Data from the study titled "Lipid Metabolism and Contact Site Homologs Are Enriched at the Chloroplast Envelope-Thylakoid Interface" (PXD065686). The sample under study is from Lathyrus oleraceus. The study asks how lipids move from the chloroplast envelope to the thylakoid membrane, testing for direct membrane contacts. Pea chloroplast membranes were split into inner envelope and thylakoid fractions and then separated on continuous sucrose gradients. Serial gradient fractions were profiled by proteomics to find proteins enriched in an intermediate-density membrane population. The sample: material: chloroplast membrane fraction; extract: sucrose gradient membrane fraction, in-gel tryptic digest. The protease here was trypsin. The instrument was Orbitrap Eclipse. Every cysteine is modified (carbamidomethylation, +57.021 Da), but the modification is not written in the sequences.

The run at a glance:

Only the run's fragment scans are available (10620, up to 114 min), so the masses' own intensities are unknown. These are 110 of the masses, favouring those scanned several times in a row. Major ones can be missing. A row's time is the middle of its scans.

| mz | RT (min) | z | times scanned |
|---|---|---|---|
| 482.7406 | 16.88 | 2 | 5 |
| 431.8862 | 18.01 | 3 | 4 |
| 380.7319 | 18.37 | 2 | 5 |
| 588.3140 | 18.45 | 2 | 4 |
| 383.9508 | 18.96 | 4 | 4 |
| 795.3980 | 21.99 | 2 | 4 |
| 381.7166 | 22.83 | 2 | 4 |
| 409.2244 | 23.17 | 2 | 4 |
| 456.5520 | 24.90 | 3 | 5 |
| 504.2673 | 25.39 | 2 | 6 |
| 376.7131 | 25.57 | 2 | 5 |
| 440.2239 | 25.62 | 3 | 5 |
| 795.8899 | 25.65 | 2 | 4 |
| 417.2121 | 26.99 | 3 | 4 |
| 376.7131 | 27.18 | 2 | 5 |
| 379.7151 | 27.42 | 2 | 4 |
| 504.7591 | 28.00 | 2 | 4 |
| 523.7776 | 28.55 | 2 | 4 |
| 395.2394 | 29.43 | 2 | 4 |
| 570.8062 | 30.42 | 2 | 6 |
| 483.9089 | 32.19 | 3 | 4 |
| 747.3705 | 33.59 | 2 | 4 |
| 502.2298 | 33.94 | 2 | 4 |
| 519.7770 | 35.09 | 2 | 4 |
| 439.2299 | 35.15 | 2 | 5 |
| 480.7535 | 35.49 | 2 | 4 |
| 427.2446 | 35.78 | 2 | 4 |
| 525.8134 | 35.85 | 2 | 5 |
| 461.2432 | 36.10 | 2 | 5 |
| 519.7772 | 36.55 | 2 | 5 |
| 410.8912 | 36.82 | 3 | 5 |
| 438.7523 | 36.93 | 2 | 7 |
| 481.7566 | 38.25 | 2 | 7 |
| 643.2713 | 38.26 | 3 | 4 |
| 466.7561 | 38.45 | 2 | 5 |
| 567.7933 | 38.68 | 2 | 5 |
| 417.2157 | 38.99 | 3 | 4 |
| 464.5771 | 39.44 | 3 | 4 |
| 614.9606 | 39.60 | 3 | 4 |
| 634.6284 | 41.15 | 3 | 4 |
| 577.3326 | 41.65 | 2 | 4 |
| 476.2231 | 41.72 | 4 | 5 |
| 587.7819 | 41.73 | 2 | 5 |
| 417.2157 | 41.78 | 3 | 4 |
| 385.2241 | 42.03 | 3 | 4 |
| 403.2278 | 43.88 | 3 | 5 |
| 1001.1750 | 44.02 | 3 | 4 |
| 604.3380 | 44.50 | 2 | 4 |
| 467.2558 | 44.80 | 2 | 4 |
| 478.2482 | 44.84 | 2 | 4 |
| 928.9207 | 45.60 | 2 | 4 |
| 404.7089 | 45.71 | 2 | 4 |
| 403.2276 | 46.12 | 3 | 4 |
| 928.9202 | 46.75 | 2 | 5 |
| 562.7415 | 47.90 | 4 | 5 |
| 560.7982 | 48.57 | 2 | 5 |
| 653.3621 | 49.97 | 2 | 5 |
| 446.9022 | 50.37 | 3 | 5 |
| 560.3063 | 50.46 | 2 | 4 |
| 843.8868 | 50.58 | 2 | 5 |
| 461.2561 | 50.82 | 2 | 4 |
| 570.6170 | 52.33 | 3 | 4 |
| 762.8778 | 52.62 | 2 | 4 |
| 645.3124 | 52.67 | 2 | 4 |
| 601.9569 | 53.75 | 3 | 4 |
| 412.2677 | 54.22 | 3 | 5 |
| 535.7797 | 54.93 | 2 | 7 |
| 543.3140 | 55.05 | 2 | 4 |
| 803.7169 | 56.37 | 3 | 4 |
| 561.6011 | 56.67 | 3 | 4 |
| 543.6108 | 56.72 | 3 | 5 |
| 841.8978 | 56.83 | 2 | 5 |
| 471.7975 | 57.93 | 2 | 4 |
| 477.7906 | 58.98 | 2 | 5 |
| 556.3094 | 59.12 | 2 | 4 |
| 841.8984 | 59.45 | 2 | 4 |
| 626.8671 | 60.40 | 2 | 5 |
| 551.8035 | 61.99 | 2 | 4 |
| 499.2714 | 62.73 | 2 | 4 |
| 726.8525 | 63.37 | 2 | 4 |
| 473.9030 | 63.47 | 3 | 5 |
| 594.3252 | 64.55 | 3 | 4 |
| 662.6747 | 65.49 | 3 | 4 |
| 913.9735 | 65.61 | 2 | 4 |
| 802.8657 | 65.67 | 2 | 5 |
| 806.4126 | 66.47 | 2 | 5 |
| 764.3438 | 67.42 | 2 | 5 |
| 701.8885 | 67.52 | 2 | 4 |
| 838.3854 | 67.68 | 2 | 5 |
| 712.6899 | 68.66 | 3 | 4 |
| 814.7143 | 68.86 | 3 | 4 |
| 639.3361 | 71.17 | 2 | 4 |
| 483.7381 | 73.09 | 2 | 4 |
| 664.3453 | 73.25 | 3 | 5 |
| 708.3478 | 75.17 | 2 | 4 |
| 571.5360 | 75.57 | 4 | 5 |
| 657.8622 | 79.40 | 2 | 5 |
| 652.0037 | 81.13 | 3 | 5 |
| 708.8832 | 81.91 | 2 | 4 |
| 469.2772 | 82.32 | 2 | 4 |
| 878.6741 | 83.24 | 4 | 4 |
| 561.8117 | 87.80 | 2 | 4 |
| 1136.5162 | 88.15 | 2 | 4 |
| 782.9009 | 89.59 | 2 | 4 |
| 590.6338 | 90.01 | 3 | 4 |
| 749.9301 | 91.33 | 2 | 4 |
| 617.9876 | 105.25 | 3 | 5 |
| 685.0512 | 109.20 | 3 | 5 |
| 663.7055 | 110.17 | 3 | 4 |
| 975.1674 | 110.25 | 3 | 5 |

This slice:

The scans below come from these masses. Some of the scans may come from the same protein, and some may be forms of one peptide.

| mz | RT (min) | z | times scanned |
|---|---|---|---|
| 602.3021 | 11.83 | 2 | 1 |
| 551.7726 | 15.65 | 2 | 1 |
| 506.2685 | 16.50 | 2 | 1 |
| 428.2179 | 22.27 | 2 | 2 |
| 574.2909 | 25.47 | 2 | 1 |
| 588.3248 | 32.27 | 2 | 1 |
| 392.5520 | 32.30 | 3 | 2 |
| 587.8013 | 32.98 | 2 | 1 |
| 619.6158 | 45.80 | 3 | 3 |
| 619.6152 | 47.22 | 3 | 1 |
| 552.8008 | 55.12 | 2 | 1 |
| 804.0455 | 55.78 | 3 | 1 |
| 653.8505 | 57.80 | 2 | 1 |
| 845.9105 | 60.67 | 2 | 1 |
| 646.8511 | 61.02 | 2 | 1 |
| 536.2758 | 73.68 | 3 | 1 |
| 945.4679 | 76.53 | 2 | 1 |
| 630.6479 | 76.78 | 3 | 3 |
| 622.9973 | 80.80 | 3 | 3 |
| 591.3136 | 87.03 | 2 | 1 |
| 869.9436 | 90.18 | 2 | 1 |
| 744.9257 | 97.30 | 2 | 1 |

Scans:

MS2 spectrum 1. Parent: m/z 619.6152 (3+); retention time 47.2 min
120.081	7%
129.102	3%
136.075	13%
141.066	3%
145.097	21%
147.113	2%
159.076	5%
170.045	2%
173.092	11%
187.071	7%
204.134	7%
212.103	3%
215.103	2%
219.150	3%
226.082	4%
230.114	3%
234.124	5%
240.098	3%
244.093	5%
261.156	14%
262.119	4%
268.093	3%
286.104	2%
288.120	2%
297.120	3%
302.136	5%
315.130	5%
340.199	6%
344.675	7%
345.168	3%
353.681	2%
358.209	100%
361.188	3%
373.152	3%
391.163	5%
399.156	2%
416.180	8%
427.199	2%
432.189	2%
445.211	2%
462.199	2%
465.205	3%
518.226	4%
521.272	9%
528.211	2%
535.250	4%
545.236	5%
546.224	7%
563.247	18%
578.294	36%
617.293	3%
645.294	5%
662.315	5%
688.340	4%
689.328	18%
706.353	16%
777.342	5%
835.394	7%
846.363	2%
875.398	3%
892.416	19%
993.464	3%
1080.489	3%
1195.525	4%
Annotated peaks: no assignments
Rank 1: unidentified

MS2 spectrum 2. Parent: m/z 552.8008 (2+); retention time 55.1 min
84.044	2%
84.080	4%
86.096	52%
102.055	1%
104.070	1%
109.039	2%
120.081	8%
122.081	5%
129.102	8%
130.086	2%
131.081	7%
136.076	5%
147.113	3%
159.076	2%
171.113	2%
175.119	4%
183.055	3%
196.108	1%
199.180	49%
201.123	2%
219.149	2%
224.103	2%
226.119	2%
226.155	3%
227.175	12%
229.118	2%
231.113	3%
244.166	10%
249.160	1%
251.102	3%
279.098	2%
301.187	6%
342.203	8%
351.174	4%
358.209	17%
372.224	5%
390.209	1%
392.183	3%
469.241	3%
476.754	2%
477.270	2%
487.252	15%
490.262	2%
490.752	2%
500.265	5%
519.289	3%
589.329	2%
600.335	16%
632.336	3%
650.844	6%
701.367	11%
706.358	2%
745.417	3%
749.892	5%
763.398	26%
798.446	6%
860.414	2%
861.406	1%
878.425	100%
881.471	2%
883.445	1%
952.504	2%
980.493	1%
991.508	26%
Annotated peaks: 147.113 y1 +K, 244.166 y2 +P, 301.187 y3 +G, 358.209 y4 +G, 487.252 y5 +E, 600.335 y6 +I, 763.398 y7 +Y, 878.425 y8 +D, 991.508 y9 +L, 227.175 b2 +IL, 342.203 b3 +D, 129.102 y1-H2O, 130.086 y1-NH3, 226.155 y2-H2O, 469.241 y5-H2O, 860.414 y8-H2O, 861.406 y8-NH3, 199.180 a2, 201.123 internal LD-CO, 229.118 internal LD, 251.102 internal DY-CO, 279.098 internal DY, 392.183 internal LDY, 84.044 immonium E-H2O, 84.080 immonium K-NH3, 86.096 immonium L/I, 102.055 immonium E, 136.076 immonium Y
Rank 1: ILDYIEGGPK - 99%

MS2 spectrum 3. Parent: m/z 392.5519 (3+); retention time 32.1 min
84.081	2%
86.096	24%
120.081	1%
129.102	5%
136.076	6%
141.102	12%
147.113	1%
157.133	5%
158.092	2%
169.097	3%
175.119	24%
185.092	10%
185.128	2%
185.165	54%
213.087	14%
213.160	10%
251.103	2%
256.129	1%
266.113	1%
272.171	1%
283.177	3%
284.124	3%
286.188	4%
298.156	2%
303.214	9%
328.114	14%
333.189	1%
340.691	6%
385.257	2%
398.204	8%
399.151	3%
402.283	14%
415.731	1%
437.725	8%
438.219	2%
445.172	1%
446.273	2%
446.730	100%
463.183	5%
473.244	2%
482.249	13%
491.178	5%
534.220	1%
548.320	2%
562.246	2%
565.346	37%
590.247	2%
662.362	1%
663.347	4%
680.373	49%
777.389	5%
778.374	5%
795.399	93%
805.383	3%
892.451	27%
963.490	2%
Annotated peaks: 175.119 y1 +R, 303.214 y2 +K, 402.283 y3 +V, 565.346 y4 +Y, 283.177 y4^2+, 680.373 y5 +D, 340.691 y5^2+, 795.399 y6 +D, 398.204 y6^2+, 892.451 y7 +P, 446.730 y7^2+, 298.156 y7^3+, 963.490 y8 +A, 482.249 y8^2+, 213.160 b2 +VI, 158.092 y1-NH3, 286.188 y2-NH3, 385.257 y3-NH3, 548.320 y4-NH3, 662.362 y5-H2O, 663.347 y5-NH3, 777.389 y6-H2O, 778.374 y6-NH3, 437.725 y7-H2O^2+, 438.219 y7-NH3^2+, 473.244 y8-H2O^2+, 185.165 a2, 141.102 internal AP-CO, 157.133 internal IA-CO, 169.097 internal AP, 185.092 internal PD-CO, 185.128 internal IA, 213.087 internal PD, 284.124 internal APD, 328.114 internal PDD, 399.151 internal APDD, 491.178 internal PDDY, 590.247 internal PDDYV, 84.081 immonium K-NH3, 86.096 immonium L/I, 136.076 immonium Y
Rank 1: VIAPDDYVKR - 99%

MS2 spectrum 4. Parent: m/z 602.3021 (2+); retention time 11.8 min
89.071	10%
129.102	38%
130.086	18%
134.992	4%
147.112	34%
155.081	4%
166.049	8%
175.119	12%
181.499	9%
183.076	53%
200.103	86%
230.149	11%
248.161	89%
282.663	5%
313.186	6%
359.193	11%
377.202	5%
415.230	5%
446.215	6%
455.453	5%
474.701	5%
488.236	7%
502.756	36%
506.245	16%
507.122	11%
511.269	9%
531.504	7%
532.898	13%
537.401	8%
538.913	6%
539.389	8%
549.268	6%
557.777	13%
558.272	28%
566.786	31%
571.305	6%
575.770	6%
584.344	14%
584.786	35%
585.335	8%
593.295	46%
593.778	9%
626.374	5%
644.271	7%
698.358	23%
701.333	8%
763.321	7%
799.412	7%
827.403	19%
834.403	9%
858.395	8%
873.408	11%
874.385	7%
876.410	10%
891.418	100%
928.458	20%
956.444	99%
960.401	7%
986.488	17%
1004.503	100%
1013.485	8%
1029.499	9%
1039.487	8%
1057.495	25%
Annotated peaks: 147.112 y1 +K, 248.161 y2 +T, 377.202 y3 +E, 506.245 y4 +E, 834.403 y7 +GRD, 891.418 y8 +G, 446.215 y8^2+, 1004.503 y9 +L, 502.756 y9^2+, 566.786 y10^2+ +Q, 200.103 b2 +AQ, 313.186 b3 +L, 698.358 b7, 827.403 b8 +E, 956.444 b9 +E, 1057.495 b10 +T, 129.102 y1-H2O, 130.086 y1-NH3, 230.149 y2-H2O, 359.193 y3-H2O, 488.236 y4-H2O, 873.408 y8-H2O, 874.385 y8-NH3, 986.488 y9-H2O, 557.777 y10-H2O^2+, 558.272 y10-NH3^2+, 183.076 b2-NH3, 1039.487 b10-H2O, 799.412 a8, 1029.499 a10, 593.295 prec-H2O^2+, 593.778 prec-NH3^2+
Rank 1: AQLGGRDEETK - 99%

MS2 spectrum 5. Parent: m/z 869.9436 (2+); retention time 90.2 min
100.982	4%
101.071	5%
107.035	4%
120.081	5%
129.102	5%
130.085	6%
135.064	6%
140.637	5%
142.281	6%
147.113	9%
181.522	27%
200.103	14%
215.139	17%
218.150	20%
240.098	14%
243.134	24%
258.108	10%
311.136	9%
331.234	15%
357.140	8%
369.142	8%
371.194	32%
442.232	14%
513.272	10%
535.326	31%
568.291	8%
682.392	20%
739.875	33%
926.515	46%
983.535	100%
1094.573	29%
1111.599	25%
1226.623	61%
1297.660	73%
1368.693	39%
Annotated peaks: 147.113 y1 +K, 218.150 y2 +A, 331.234 y3 +I, 535.326 y5 +GF, 682.392 y6 +F, 926.515 y8 +PF, 983.535 y9 +G, 1111.599 y10 +Q, 1226.623 y11 +D, 1297.660 y12 +A, 1368.693 y13 +A, 243.134 b2 +LE, 371.194 b3 +Q, 442.232 b4 +A, 513.272 b5 +A, 129.102 y1-H2O, 130.085 y1-NH3, 1094.573 y10-NH3, 739.875 y14-H2O^2+, 215.139 a2, 200.103 internal QA, 240.098 internal EQ-H2O, 258.108 internal EQ, 101.071 immonium Q, 120.081 immonium F
Rank 1: LEQAADQGPFFGFIAK - 99%

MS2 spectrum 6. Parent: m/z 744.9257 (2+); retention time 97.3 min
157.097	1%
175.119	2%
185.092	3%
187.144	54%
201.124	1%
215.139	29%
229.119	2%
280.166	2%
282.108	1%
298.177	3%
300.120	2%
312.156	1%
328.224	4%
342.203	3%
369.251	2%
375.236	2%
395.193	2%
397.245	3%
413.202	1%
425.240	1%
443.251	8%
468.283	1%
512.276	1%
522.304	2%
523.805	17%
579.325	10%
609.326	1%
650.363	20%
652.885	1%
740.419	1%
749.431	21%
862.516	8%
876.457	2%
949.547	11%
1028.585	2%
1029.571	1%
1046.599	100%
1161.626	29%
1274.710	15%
Annotated peaks: 175.119 y1 +R, 375.236 y3 +TV, 522.304 y4 +F, 579.325 y5 +G, 650.363 y6 +A, 749.431 y7 +V, 862.516 y8 +L, 949.547 y9 +S, 1046.599 y10 +P, 523.805 y10^2+, 1161.626 y11 +D, 1274.710 y12 +L, 215.139 b2 +TL, 328.224 b3 +L, 443.251 b4 +D, 740.419 b7 +PSL, 1028.585 y10-H2O, 1029.571 y10-NH3, 425.240 b4-H2O, 609.326 b6-H2O, 187.144 a2, 157.097 internal PS-CO, 185.092 internal PS, 201.124 internal SL, 229.119 internal LD, 280.166 internal PSL-H2O, 282.108 internal DPS-H2O, 298.177 internal PSL, 300.120 internal DPS, 342.203 internal LLD, 397.245 internal PSLV, 413.202 internal LDPS, 468.283 internal PSLVA
Rank 1: TLLDPSLVAGFTVR - 99%

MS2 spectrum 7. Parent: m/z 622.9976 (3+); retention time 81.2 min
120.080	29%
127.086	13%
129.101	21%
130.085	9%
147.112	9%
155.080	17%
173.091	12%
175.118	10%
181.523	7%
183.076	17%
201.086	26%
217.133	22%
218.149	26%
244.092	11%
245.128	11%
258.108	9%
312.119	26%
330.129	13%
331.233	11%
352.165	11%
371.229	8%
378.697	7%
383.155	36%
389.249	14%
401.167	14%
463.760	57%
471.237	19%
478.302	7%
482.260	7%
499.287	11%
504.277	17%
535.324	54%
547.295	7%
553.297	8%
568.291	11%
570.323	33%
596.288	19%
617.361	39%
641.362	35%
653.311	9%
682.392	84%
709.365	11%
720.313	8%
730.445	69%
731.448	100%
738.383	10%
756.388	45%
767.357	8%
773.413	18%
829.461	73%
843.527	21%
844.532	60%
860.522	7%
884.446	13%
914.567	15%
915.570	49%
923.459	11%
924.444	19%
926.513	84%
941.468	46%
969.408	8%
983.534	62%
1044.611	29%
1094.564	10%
Compared with scan 5, this peptide measures about 128.10 Da heavier. Recurring here: scan 5's y1, y2, y3, y5, y6, y8 and y9. Moved by the same mass: that scan's b2 to 371.229 (b3 here), b3 to 499.287 (b4 here), b4 to 570.323 (b5 here), b5 to 641.362 (b6 here).
Annotated peaks: 147.112 y1 +K, 218.149 y2 +A, 331.233 y3 +I, 478.302 y4 +F, 535.324 y5 +G, 682.392 y6 +F, 829.461 y7 +F, 926.513 y8 +P, 463.760 y8^2+, 983.534 y9 +G, 371.229 b3 +KLE, 499.287 b4 +Q, 570.323 b5 +A, 641.362 b6 +A, 756.388 b7 +D, 378.697 b7^2+, 884.446 b8 +Q, 941.468 b9 +G, 471.237 b9^2+, 129.101 y1-H2O, 130.085 y1-NH3, 1094.564 y10-NH3, 482.260 b4-NH3, 553.297 b5-NH3, 738.383 b7-H2O, 923.459 b9-H2O, 924.444 b9-NH3, 127.086 internal GP-CO, 155.080 internal GP, 217.133 internal PF-CO, 244.092 internal DQ, 245.128 internal PF, 258.108 internal EQ, 352.165 internal FFG, 596.288 internal PFFGF, 709.365 internal PFFGFI, 120.080 immonium F
Rank 1: KLEQAADQGPFFGFIAK - 99%
Probably mixed in: EAEAILLDITR [z=2] - 175.118 y1, 201.086 b2, 330.129 b3, 389.249 y3, 401.167 b4, 504.277 y4, 617.361 y5, 730.445 y6, 843.527 y7, 914.567 y8

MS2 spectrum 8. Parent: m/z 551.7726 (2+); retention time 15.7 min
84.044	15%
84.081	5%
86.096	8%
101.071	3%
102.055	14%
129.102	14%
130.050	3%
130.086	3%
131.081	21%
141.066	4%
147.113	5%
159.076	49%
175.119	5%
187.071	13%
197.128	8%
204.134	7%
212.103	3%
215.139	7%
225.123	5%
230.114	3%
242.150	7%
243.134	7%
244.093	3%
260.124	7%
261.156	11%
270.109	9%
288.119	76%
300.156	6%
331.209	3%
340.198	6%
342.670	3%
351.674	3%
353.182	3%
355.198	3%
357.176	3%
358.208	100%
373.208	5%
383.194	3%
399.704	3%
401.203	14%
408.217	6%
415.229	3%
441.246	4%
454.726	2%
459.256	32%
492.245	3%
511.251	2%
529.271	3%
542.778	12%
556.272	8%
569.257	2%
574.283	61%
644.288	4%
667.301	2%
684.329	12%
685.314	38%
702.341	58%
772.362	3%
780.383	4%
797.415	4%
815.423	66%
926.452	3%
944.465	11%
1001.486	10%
Annotated peaks: 147.113 y1 +K, 204.134 y2 +G, 261.156 y3 +G, 358.208 y4 +P, 459.256 y5 +T, 574.283 y6 +D, 702.341 y7 +Q, 351.674 y7^2+, 815.423 y8 +L, 408.217 y8^2+, 944.465 y9 +E, 1001.486 y10 +G, 159.076 b2 +TG, 288.119 b3 +E, 401.203 b4 +L, 644.288 b6 +QD, 129.102 y1-H2O, 130.086 y1-NH3, 340.198 y4-H2O, 441.246 y5-H2O, 556.272 y6-H2O, 684.329 y7-H2O, 685.314 y7-NH3, 342.670 y7-H2O^2+, 797.415 y8-H2O, 399.704 y8-NH3^2+, 926.452 y9-H2O, 492.245 y10-H2O^2+, 141.066 b2-H2O, 270.109 b3-H2O, 383.194 b4-H2O, 511.251 b5-H2O, 131.081 a2, 260.124 a3, 373.208 a4, 187.071 internal GE, 212.103 internal PGG, 215.139 internal EL-CO, 225.123 internal EL-H2O, 242.150 internal LQ, 243.134 internal EL, 244.093 internal QD, 300.156 internal GEL, 357.176 internal LQD, 84.044 immonium E-H2O, 84.081 immonium K-NH3, 86.096 immonium L/I, 101.071 immonium Q, 102.055 immonium E
Rank 1: TGELQDTPGGK - 99%

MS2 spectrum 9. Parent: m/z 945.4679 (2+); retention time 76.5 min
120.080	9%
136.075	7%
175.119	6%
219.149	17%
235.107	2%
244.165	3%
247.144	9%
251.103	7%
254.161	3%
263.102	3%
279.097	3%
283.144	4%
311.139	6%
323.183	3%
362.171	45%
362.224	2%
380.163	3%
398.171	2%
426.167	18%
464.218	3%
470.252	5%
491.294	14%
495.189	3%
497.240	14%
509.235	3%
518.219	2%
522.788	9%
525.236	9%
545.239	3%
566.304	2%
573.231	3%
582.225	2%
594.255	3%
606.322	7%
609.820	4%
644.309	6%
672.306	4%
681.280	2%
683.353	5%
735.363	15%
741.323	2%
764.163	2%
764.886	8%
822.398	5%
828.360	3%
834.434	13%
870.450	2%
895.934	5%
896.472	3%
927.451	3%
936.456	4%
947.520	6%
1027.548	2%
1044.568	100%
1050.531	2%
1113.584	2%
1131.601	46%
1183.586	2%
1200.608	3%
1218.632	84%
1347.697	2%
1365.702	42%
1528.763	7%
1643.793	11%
Annotated peaks: 175.119 y1 +R, 491.294 y4 +STK, 606.322 y5 +D, 735.363 y6 +E, 834.434 y7 +V, 947.520 y8 +I, 1044.568 y9 +P, 522.788 y9^2+, 1131.601 y10 +S, 566.304 y10^2+, 1218.632 y11 +S, 609.820 y11^2+, 1365.702 y12 +F, 683.353 y12^2+, 1528.763 y13 +Y, 764.886 y13^2+, 1643.793 y14 +D, 822.398 y14^2+, 895.934 y15^2+ +F, 247.144 b2 +VF, 362.171 b3 +D, 525.236 b4 +Y, 672.306 b5 +F, 1027.548 y9-NH3, 1113.584 y10-H2O, 1347.697 y12-H2O, 741.323 b6-H2O, 828.360 b7-H2O, 219.149 a2, 497.240 a4, 644.309 a5, 936.456 prec-H2O^2+, 235.107 internal FS, 251.103 internal DY-CO, 263.102 internal FD, 279.097 internal DY, 283.144 internal YF-CO, 311.139 internal YF, 380.163 internal YFS-H2O, 398.171 internal YFS, 426.167 internal FDY, 573.231 internal FDYF, 120.080 immonium F, 136.075 immonium Y
Rank 1: VFDYFSSPIVEDSTKR - 99%

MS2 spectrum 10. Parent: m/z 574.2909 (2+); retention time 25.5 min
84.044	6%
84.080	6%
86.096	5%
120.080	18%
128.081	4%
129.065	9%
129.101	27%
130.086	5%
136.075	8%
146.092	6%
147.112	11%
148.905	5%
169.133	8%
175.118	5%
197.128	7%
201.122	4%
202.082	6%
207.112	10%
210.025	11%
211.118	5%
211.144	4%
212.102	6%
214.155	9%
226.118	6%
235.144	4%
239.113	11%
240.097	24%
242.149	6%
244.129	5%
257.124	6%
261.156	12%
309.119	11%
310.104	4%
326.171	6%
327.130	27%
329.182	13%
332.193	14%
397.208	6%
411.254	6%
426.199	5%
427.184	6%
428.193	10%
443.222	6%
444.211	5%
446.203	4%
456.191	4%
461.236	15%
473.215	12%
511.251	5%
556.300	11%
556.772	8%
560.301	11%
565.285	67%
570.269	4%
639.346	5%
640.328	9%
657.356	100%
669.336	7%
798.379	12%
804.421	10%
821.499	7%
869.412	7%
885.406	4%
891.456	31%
Annotated peaks: 147.112 y1 +K, 261.156 y2 +N, 332.193 y3 +A, 461.236 y4 +E, 560.301 y5 +V, 657.356 y6 +P, 329.182 y6^2+, 804.421 y7 +F, 891.456 y8 +S, 257.124 b2 +QQ, 129.101 y1-H2O, 130.086 y1-NH3, 244.129 y2-NH3, 443.222 y4-H2O, 444.211 y4-NH3, 639.346 y6-H2O, 640.328 y6-NH3, 239.113 b2-H2O, 240.097 b2-NH3, 327.130 b3-NH3, 473.215 b4-H2O, 570.269 b5-H2O, 669.336 b6-H2O, 798.379 b7-H2O, 869.412 b8-H2O, 565.285 prec-H2O^2+, 169.133 internal PV-CO, 197.128 internal PV, 326.171 internal PVE, 397.208 internal PVEA, 511.251 internal PVEAN, 84.044 immonium E-H2O, 84.080 immonium K-NH3, 120.080 immonium F
Rank 1: QQSFPVEANK - 99%

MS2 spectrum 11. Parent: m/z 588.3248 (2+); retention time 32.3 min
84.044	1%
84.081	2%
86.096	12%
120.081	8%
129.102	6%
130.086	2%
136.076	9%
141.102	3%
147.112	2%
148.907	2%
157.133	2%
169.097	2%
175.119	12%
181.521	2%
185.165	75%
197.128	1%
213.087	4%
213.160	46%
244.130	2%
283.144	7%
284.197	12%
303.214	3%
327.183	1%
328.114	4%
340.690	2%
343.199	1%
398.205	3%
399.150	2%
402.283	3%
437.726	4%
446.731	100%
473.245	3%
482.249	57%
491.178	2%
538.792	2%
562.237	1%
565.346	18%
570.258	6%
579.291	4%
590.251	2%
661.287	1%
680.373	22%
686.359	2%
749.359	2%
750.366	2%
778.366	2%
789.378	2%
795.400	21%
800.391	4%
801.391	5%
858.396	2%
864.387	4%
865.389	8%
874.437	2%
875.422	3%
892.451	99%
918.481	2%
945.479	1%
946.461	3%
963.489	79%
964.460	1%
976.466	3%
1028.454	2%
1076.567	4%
Same neutral mass as scan 3, in a different charge state and at about the same time. Shared peaks include that scan's y5, y5^2+, y6, y6^2+, y7, y7^2+, y8 and y8^2+.
Annotated peaks: 175.119 y1 +R, 303.214 y2 +K, 402.283 y3 +V, 565.346 y4 +Y, 680.373 y5 +D, 340.690 y5^2+, 795.400 y6 +D, 398.205 y6^2+, 892.451 y7 +P, 446.731 y7^2+, 963.489 y8 +A, 482.249 y8^2+, 1076.567 y9 +I, 538.792 y9^2+, 213.160 b2 +VI, 284.197 b3 +A, 874.437 y7-H2O, 875.422 y7-NH3, 437.726 y7-H2O^2+, 945.479 y8-H2O, 946.461 y8-NH3, 473.245 y8-H2O^2+, 185.165 a2, 141.102 internal AP-CO, 169.097 internal AP, 213.087 internal PD, 328.114 internal PDD, 399.150 internal APDD, 491.178 internal PDDY, 84.081 immonium K-NH3, 86.096 immonium L/I, 136.076 immonium Y
Rank 1: VIAPDDYVKR - 99%

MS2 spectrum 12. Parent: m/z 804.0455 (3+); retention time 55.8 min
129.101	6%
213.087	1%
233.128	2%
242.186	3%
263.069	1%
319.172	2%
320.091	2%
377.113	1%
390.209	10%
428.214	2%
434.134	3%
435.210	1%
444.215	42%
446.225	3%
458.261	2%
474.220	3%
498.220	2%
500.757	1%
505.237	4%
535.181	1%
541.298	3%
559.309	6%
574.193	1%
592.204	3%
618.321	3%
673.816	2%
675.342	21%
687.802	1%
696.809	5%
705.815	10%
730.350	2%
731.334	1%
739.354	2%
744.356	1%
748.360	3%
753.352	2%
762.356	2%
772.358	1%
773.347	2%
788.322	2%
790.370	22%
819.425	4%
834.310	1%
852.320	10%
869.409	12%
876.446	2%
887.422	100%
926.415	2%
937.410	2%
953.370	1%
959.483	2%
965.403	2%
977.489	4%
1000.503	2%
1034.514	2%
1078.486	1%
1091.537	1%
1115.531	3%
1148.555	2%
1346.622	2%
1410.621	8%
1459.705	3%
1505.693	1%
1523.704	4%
Annotated peaks: 319.172 y3 +SGR, 390.209 y4 +A, 505.237 y5 +D, 618.321 y6 +L, 675.342 y7 +G, 242.186 b2 +IK, 458.261 b4 +TD, 559.309 b5 +T, 819.425 b7 +PY, 876.446 b8 +G, 977.489 b9 +T, 1034.514 b10 +G, 1091.537 b11 +G, 1148.555 b12 +G, 1410.621 b14 +M[+15.9949]D, 705.815 b14^2+, 1523.704 b15 +L, 762.356 b15^2+, 772.358 y8-NH3, 869.409 y9-NH3, 435.210 y9-NH3^2+, 541.298 b5-H2O, 959.483 b9-H2O, 1346.622 b14-CH4SO, 696.809 b14-H2O^2+, 1459.705 b15-CH4SO, 1505.693 b15-H2O, 753.352 b15-H2O^2+, 263.069 internal M[+15.9949]D, 320.091 internal GM[+15.9949]D, 377.113 internal GGM[+15.9949]D, 446.225 internal KTDT
Rank 1: IKTDTPYGTGGGM[+15.9949]DLPNGLDASGR isolated at M+1 - 90%

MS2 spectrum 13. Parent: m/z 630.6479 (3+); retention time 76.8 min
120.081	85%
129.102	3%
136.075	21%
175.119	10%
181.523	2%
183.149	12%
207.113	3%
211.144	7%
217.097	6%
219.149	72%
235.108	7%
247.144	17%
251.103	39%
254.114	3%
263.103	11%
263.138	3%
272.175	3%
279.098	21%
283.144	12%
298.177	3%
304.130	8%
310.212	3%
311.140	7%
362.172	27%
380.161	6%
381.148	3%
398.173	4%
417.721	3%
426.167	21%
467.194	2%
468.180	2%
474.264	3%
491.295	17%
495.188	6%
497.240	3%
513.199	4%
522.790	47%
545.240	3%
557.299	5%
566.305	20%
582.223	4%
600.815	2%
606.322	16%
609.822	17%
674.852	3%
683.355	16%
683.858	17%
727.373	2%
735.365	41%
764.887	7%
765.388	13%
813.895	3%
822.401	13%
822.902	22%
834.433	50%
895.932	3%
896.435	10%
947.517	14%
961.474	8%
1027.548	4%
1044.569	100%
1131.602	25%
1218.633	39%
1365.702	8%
Same neutral mass as scan 9, at another charge and at about the same time. Recurring here: that scan's y10^2+, y11, y11^2+, y12, y12^2+, y13^2+, y14^2+ and y15^2+.
Annotated peaks: 175.119 y1 +R, 491.295 y4 +STK, 606.322 y5 +D, 735.365 y6 +E, 834.433 y7 +V, 417.721 y7^2+, 947.517 y8 +I, 474.264 y8^2+, 1044.569 y9 +P, 522.790 y9^2+, 1131.602 y10 +S, 566.305 y10^2+, 1218.633 y11 +S, 609.822 y11^2+, 1365.702 y12 +F, 683.355 y12^2+, 764.887 y13^2+ +Y, 822.401 y14^2+ +D, 895.932 y15^2+ +F, 247.144 b2 +VF, 362.172 b3 +D, 1027.548 y9-NH3, 557.299 y10-H2O^2+, 600.815 y11-H2O^2+, 813.895 y14-NH3^2+, 219.149 a2, 183.149 internal PI-CO, 207.113 internal FS-CO, 211.144 internal PI, 217.097 internal FS-H2O, 235.108 internal FS, 251.103 internal DY-CO, 263.103 internal FD, 279.098 internal DY, 283.144 internal YF-CO, 298.177 internal SPI, 310.212 internal PIV, 311.140 internal YF, 380.161 internal YFS-H2O, 398.173 internal YFS, 426.167 internal FDY, 513.199 internal DYFS, 120.081 immonium F, 136.075 immonium Y, 683.858 y12^2+ isotope, 822.902 y14^2+ isotope
Rank 1: VFDYFSSPIVEDSTKR - 99%

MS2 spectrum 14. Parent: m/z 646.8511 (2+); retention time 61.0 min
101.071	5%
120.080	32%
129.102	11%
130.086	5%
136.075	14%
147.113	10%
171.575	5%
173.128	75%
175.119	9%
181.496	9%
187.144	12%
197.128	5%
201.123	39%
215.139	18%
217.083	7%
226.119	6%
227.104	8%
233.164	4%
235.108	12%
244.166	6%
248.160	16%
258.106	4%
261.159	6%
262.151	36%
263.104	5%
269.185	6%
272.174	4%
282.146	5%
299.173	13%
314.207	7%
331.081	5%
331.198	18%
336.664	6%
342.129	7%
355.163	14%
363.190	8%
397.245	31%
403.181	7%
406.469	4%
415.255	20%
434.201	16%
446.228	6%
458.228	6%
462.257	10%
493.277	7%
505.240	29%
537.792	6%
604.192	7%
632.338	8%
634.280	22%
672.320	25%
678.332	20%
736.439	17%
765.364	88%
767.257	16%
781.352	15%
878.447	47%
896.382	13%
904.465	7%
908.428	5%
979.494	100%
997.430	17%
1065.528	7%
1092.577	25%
Annotated peaks: 147.113 y1 +K, 248.160 y2 +T, 363.190 y3 +D, 462.257 y4 +V, 678.332 y6 +SE, 765.364 y7 +S, 878.447 y8 +I, 979.494 y9 +T, 1092.577 y10 +I, 201.123 b2 +SL, 314.207 b3 +I, 415.255 b4 +T, 129.102 y1-H2O, 130.086 y1-NH3, 537.792 y10-H2O^2+, 397.245 b4-H2O, 173.128 a2, 187.144 internal IT-CO, 197.128 internal IT-H2O, 215.139 internal IT, 217.083 internal SE, 403.181 internal SSEV
Rank 1: SLITISSEVDTK - 99%

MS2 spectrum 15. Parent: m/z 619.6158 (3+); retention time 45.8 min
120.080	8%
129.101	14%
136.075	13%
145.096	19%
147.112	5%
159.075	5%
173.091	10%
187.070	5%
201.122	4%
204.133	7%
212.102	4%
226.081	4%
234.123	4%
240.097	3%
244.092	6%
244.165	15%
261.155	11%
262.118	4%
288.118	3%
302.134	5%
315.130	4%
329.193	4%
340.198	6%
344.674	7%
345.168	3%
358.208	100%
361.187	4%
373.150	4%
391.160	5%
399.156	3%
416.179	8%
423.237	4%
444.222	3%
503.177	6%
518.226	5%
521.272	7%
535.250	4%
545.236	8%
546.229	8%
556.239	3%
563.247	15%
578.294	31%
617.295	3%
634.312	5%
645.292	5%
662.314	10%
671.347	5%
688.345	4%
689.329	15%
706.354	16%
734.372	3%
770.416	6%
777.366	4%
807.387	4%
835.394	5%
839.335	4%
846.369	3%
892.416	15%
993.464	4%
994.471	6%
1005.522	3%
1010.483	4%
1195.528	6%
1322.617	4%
Annotated peaks: no assignments
Rank 1: unidentified
Part of the spectrum fits: TAENFVNSTGEQGYPGGK [z=3] - 147.112 y1, 173.091 b2, 204.133 y2, 261.155 y3, 302.134 b3, 358.208 y4, 416.179 b4, 521.272 y5, 563.247 b5, 578.294 y6, 662.314 b6, 706.354 y7, 835.394 y8, 892.416 y9, 993.464 y10

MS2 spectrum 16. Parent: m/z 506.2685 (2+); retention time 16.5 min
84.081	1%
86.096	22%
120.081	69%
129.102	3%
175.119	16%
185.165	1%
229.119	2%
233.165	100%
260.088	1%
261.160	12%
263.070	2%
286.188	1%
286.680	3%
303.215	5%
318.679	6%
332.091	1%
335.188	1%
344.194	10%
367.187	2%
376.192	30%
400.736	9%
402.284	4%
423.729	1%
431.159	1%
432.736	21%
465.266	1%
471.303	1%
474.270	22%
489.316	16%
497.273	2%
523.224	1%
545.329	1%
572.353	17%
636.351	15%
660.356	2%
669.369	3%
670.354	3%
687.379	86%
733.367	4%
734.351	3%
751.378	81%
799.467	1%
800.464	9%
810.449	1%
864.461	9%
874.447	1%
Annotated peaks: 175.119 y1 +R, 303.215 y2 +K, 402.284 y3 +V, 489.316 y4 +S, 636.351 y5 +M[+15.9949], 318.679 y5^2+, 751.378 y6 +D, 864.461 y7 +I, 432.736 y7^2+, 261.160 b2 +FI, 376.192 b3 +D, 523.224 b4 +M[+15.9949], 286.188 y2-NH3, 471.303 y4-H2O, 572.353 y5-CH4SO, 286.680 y5-CH4SO^2+, 687.379 y6-CH4SO, 733.367 y6-H2O, 734.351 y6-NH3, 367.187 y6-H2O^2+, 800.464 y7-CH4SO, 400.736 y7-CH4SO^2+, 423.729 y7-H2O^2+, 233.165 a2, 474.270 prec-CH4SO^2+, 229.119 internal ID, 263.070 internal DM[+15.9949], 84.081 immonium K-NH3, 86.096 immonium L/I, 120.081 immonium F
Rank 1: FIDM[+15.9949]SVKR - 99%

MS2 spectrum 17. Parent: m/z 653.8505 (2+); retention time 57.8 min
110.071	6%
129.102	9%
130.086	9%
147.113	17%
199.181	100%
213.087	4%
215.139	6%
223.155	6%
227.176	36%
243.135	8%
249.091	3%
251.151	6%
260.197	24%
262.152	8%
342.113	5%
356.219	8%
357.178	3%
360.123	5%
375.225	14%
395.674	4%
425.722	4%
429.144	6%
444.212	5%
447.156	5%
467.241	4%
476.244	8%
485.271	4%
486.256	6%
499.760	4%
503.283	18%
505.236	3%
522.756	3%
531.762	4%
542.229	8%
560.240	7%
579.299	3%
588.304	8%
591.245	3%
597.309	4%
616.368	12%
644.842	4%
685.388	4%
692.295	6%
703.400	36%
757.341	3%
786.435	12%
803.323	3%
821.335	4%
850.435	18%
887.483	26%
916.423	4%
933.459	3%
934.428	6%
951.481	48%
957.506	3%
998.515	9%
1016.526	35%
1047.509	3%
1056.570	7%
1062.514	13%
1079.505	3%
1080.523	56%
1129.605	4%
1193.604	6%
Annotated peaks: 147.113 y1 +K, 260.197 y2 +I, 375.225 y3 +D, 503.283 y4 +Q, 616.368 y5 +L, 703.400 y6 +S, 850.435 y7 +M[+15.9949], 425.722 y7^2+, 951.481 y8 +T, 476.244 y8^2+, 1080.523 y9 +E, 1193.604 y10 +L, 597.309 y10^2+, 227.176 b2 +LL, 356.219 b3 +E, 1047.509 b9, 129.102 y1-H2O, 130.086 y1-NH3, 485.271 y4-H2O, 486.256 y4-NH3, 685.388 y6-H2O, 786.435 y7-CH4SO, 887.483 y8-CH4SO, 467.241 y8-H2O^2+, 1016.526 y9-CH4SO, 1062.514 y9-H2O, 531.762 y9-H2O^2+, 1129.605 y10-CH4SO, 588.304 y10-H2O^2+, 199.181 a2, 644.842 prec-H2O^2+, 215.139 internal LE-CO, 243.135 internal LE, 249.091 internal TM[+15.9949], 357.178 internal LQD, 444.212 internal SLQD
Rank 1: LLETM[+15.9949]SLQDIK - 99%

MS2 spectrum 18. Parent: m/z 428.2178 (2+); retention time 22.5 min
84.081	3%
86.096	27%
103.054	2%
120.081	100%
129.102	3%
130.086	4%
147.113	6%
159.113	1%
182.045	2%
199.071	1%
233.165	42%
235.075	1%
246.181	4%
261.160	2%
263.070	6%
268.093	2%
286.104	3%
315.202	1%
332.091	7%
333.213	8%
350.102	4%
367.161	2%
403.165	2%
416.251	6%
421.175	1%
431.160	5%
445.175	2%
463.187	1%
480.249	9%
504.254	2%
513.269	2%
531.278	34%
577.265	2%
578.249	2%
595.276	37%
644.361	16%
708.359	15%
Relative to scan 16, this peptide measures about 156.10 Da lighter. Shared peaks include scan 16's b2. Moved by the same mass: scan 16's y2 to 147.113 (y1 here), y3 to 246.181 (y2 here), y4 to 333.213 (y3 here), y5 to 480.249 (y4 here), y6 to 595.276 (y5 here).
Annotated peaks: 147.113 y1 +K, 246.181 y2 +V, 333.213 y3 +S, 480.249 y4 +M[+15.9949], 595.276 y5 +D, 708.359 y6 +I, 261.160 b2 +FI, 129.102 y1-H2O, 130.086 y1-NH3, 315.202 y3-H2O, 416.251 y4-CH4SO, 531.278 y5-CH4SO, 577.265 y5-H2O, 578.249 y5-NH3, 644.361 y6-CH4SO, 233.165 a2, 235.075 internal M[+15.9949]S, 263.070 internal DM[+15.9949], 332.091 internal DM[+15.9949]S-H2O, 350.102 internal DM[+15.9949]S, 463.187 internal IDM[+15.9949]S, 84.081 immonium K-NH3, 86.096 immonium L/I, 120.081 immonium F
Rank 1: FIDM[+15.9949]SVK - 99%

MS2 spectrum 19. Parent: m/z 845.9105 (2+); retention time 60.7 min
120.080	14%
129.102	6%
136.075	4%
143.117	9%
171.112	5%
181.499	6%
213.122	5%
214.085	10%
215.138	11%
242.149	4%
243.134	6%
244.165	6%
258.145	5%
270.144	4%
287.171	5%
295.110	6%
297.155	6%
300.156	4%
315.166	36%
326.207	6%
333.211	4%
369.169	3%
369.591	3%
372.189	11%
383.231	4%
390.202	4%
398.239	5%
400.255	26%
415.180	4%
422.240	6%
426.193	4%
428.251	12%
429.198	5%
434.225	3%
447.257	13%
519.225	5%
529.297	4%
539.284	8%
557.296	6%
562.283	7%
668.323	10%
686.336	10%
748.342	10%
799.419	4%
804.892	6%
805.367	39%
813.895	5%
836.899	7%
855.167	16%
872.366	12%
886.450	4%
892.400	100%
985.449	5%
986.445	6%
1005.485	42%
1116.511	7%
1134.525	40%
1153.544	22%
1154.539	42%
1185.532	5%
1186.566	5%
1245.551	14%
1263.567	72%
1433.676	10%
Annotated peaks: 333.211 y3 +SVK, 447.257 y4 +N, 562.283 y5 +D, 748.342 y7 +GE, 805.367 y8 +G, 892.400 y9 +S, 1005.485 y10 +I, 1134.525 y11 +E, 1263.567 y12 +E, 1433.676 y14 +GI, 258.145 b3 +SGL, 315.166 b4 +G, 428.251 b5 +I, 557.296 b6 +E, 686.336 b7 +E, 799.419 b8 +I, 886.450 b9 +S, 129.102 y1-H2O, 1116.511 y11-H2O, 1245.551 y12-H2O, 297.155 b4-H2O, 539.284 b6-H2O, 668.323 b7-H2O, 287.171 a4, 400.255 a5, 529.297 a6, 836.899 prec-H2O^2+, 143.117 internal GL-CO, 171.112 internal GL, 215.138 internal IE-CO, 243.134 internal IE, 300.156 internal GIE, 429.198 internal GIEE
Rank 1: SGLGIEEISGGEDNSVK - 99%

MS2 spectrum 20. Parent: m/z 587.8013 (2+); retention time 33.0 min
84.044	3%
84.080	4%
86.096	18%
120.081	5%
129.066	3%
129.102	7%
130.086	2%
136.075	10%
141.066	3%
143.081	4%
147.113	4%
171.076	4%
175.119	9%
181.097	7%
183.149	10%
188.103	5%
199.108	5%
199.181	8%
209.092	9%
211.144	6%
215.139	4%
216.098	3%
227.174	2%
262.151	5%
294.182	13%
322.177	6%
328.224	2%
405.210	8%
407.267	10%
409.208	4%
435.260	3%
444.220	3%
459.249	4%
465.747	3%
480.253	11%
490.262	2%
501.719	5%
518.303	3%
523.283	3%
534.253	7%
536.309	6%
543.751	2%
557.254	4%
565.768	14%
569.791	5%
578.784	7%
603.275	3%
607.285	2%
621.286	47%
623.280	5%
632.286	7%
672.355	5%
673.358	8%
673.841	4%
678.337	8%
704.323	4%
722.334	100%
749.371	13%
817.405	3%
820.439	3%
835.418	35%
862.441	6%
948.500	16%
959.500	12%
Annotated peaks: 175.119 y1 +R, 405.210 y3 +TE, 534.253 y4 +E, 621.286 y5 +S, 722.334 y6 +T, 835.418 y7 +L, 948.500 y8 +L, 523.283 y9^2+ +P, 603.275 y5-H2O, 704.323 y6-H2O, 817.405 y7-H2O, 409.208 y7-H2O^2+, 465.747 y8-H2O^2+, 209.092 b2-H2O, 322.177 b3-H2O, 435.260 b4-H2O, 536.309 b5-H2O, 199.108 a2, 183.149 internal PL-CO, 199.181 internal LL-CO, 211.144 internal PL, 215.139 internal LT, 227.174 internal LL, 328.224 internal LLT, 84.044 immonium E-H2O, 86.096 immonium L/I
Rank 1: EPLLTSETER - 99%

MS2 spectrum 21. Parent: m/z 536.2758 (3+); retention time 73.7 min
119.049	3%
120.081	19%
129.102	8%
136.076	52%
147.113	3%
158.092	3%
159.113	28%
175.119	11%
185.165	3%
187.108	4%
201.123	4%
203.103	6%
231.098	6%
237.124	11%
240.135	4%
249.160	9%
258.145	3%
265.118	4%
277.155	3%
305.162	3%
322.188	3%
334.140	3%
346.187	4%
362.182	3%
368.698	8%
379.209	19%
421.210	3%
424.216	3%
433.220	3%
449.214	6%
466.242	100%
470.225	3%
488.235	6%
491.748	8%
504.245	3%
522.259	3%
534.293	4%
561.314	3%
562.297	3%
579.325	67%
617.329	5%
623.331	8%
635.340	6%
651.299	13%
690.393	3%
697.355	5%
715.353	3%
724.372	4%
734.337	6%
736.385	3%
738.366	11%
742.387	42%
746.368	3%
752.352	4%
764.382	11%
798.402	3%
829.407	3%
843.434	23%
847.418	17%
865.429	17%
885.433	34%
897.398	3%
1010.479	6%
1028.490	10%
Annotated peaks: 175.119 y1 +R, 322.188 y2 +F, 379.209 y3 +G, 466.242 y4 +S, 579.325 y5 +L, 742.387 y6 +Y, 843.434 y7 +T, 231.098 b2 +TE, 488.235 b4 +KE, 651.299 b5 +Y, 764.382 b6 +L, 865.429 b7 +T, 433.220 b7^2+, 1028.490 b8 +Y, 158.092 y1-NH3, 305.162 y2-NH3, 362.182 y3-NH3, 449.214 y4-NH3, 561.314 y5-H2O, 562.297 y5-NH3, 724.372 y6-H2O, 470.225 b4-H2O, 746.368 b6-H2O, 847.418 b7-H2O, 424.216 b7-H2O^2+, 1010.479 b8-H2O, 203.103 a2, 736.385 a6, 201.123 internal LS, 237.124 internal TY-CO, 240.135 internal EK-H2O, 249.160 internal YL-CO, 258.145 internal EK, 265.118 internal TY, 277.155 internal YL, 421.210 internal KEY, 534.293 internal KEYL, 120.081 immonium F, 136.076 immonium Y
Rank 1: TEKEYLTYLSGFR - 99%

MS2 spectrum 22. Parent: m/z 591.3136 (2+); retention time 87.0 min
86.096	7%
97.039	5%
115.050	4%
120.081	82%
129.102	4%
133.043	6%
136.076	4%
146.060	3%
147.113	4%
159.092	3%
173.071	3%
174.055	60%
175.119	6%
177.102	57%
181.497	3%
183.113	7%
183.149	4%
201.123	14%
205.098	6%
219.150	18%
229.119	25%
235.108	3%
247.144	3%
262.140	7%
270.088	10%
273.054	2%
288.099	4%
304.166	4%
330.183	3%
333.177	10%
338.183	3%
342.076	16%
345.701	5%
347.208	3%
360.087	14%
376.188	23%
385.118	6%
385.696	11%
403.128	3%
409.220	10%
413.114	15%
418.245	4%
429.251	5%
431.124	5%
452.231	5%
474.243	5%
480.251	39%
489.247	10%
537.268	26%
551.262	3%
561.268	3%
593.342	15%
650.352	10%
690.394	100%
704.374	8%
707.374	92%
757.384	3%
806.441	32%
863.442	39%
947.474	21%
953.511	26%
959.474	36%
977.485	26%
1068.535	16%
Annotated peaks: 147.113 y1 +K, 262.140 y2 +D, 333.177 y3 +A, 480.251 y4 +F, 537.268 y5 +G, 650.352 y6 +L, 707.374 y7 +G, 806.441 y8 +V, 953.511 y9 +F, 1068.535 y10 +D, 229.119 b2 +LD, 376.188 b3 +F, 129.102 y1-H2O, 201.123 a2, 177.102 internal GF-CO, 205.098 internal GF, 219.150 internal FV-CO, 247.144 internal FV, 304.166 internal FVG, 86.096 immonium L/I, 120.081 immonium F
Rank 1: LDFVGLGFADK - 99%

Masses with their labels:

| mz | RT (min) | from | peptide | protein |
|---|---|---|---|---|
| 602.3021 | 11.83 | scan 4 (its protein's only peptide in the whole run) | AQLGGRDEETK | Transmembrane protein (A0A9D5B7C0) (rests on one peptide) |
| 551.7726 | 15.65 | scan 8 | TGELQDTPGGK | NAD(P)-binding domain-containing protein (A0A9D5AXM8) |
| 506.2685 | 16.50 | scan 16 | FIDM[+15.9949]SVKR | ATPD |
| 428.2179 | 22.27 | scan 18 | FIDM[+15.9949]SVK | ATPD |
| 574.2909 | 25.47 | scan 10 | QQSFPVEANK | Anion transporter 4 (A0A9D4YAD3) |
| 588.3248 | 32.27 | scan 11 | VIAPDDYVKR | peptidylprolyl isomerase (A0A9D4XLM0) |
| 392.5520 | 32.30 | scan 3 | VIAPDDYVKR | peptidylprolyl isomerase (A0A9D4XLM0) |
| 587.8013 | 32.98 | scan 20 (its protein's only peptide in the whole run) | EPLLTSETER | Protein ACTIVITY OF BC1 COMPLEX KINASE 3 (A0A9D4VY11) (rests on one peptide) |
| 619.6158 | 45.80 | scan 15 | unknown | - |
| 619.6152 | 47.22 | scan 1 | unknown | - |
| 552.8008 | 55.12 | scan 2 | ILDYIEGGPK | NAD(P)-binding domain-containing protein (A0A9D5AXM8) |
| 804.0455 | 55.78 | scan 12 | IKTDTPYGTGGGM[+15.9949]DLPNGLDASGR isolated at M+1 | Photosystem II 10 kDa polypeptide, chloroplastic (A0A9D5BDU1) |
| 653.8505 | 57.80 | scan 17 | LLETM[+15.9949]SLQDIK | Tocopherol O-methyltransferase (A0A9D4W3I7) |
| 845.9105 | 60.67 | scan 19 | SGLGIEEISGGEDNSVK | Uncharacterized protein (A0A9D4VT82) |
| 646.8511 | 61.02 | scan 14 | SLITISSEVDTK | POR1 |
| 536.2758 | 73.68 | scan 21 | TEKEYLTYLSGFR | PsbP C-terminal domain-containing protein (A0A9D5AK63) |
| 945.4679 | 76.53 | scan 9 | VFDYFSSPIVEDSTKR | ATPD |
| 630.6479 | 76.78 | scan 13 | VFDYFSSPIVEDSTKR | ATPD |
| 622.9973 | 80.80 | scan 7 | KLEQAADQGPFFGFIAK | Light-harvesting complex-like protein ohp2 (A0A9D5A721) |
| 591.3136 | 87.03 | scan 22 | LDFVGLGFADK | Uncharacterized protein (A0A9D4VT82) |
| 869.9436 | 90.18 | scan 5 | LEQAADQGPFFGFIAK | Light-harvesting complex-like protein ohp2 (A0A9D5A721) |
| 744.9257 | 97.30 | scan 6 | TLLDPSLVAGFTVR | ATPD |

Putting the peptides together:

- Scans 2 and 8: 2 peptides of NAD(P)-binding domain-containing protein (KIW84_045781, A0A9D5AXM8). These scans cover residues 58-67 and 233-243 of its 305 residues.
- Scans 5 and 7: 2 peptides of Light-harvesting complex-like protein ohp2 (KIW84_065149, A0A9D5A721). These scans cover residues 139-155 of its 199 residues.
- Scans 6, 9, 13, 16 and 18: 4 peptides of ATP synthase delta chain, chloroplastic (ATPD, Q02758). These scans cover residues 105-120, 205-218 and 226-233 of its 251 residues.
- Scans 19 and 22: 2 peptides of Uncharacterized protein (KIW84_074231, A0A9D4VT82). These scans cover residues 74-90 and 160-170 of its 452 residues.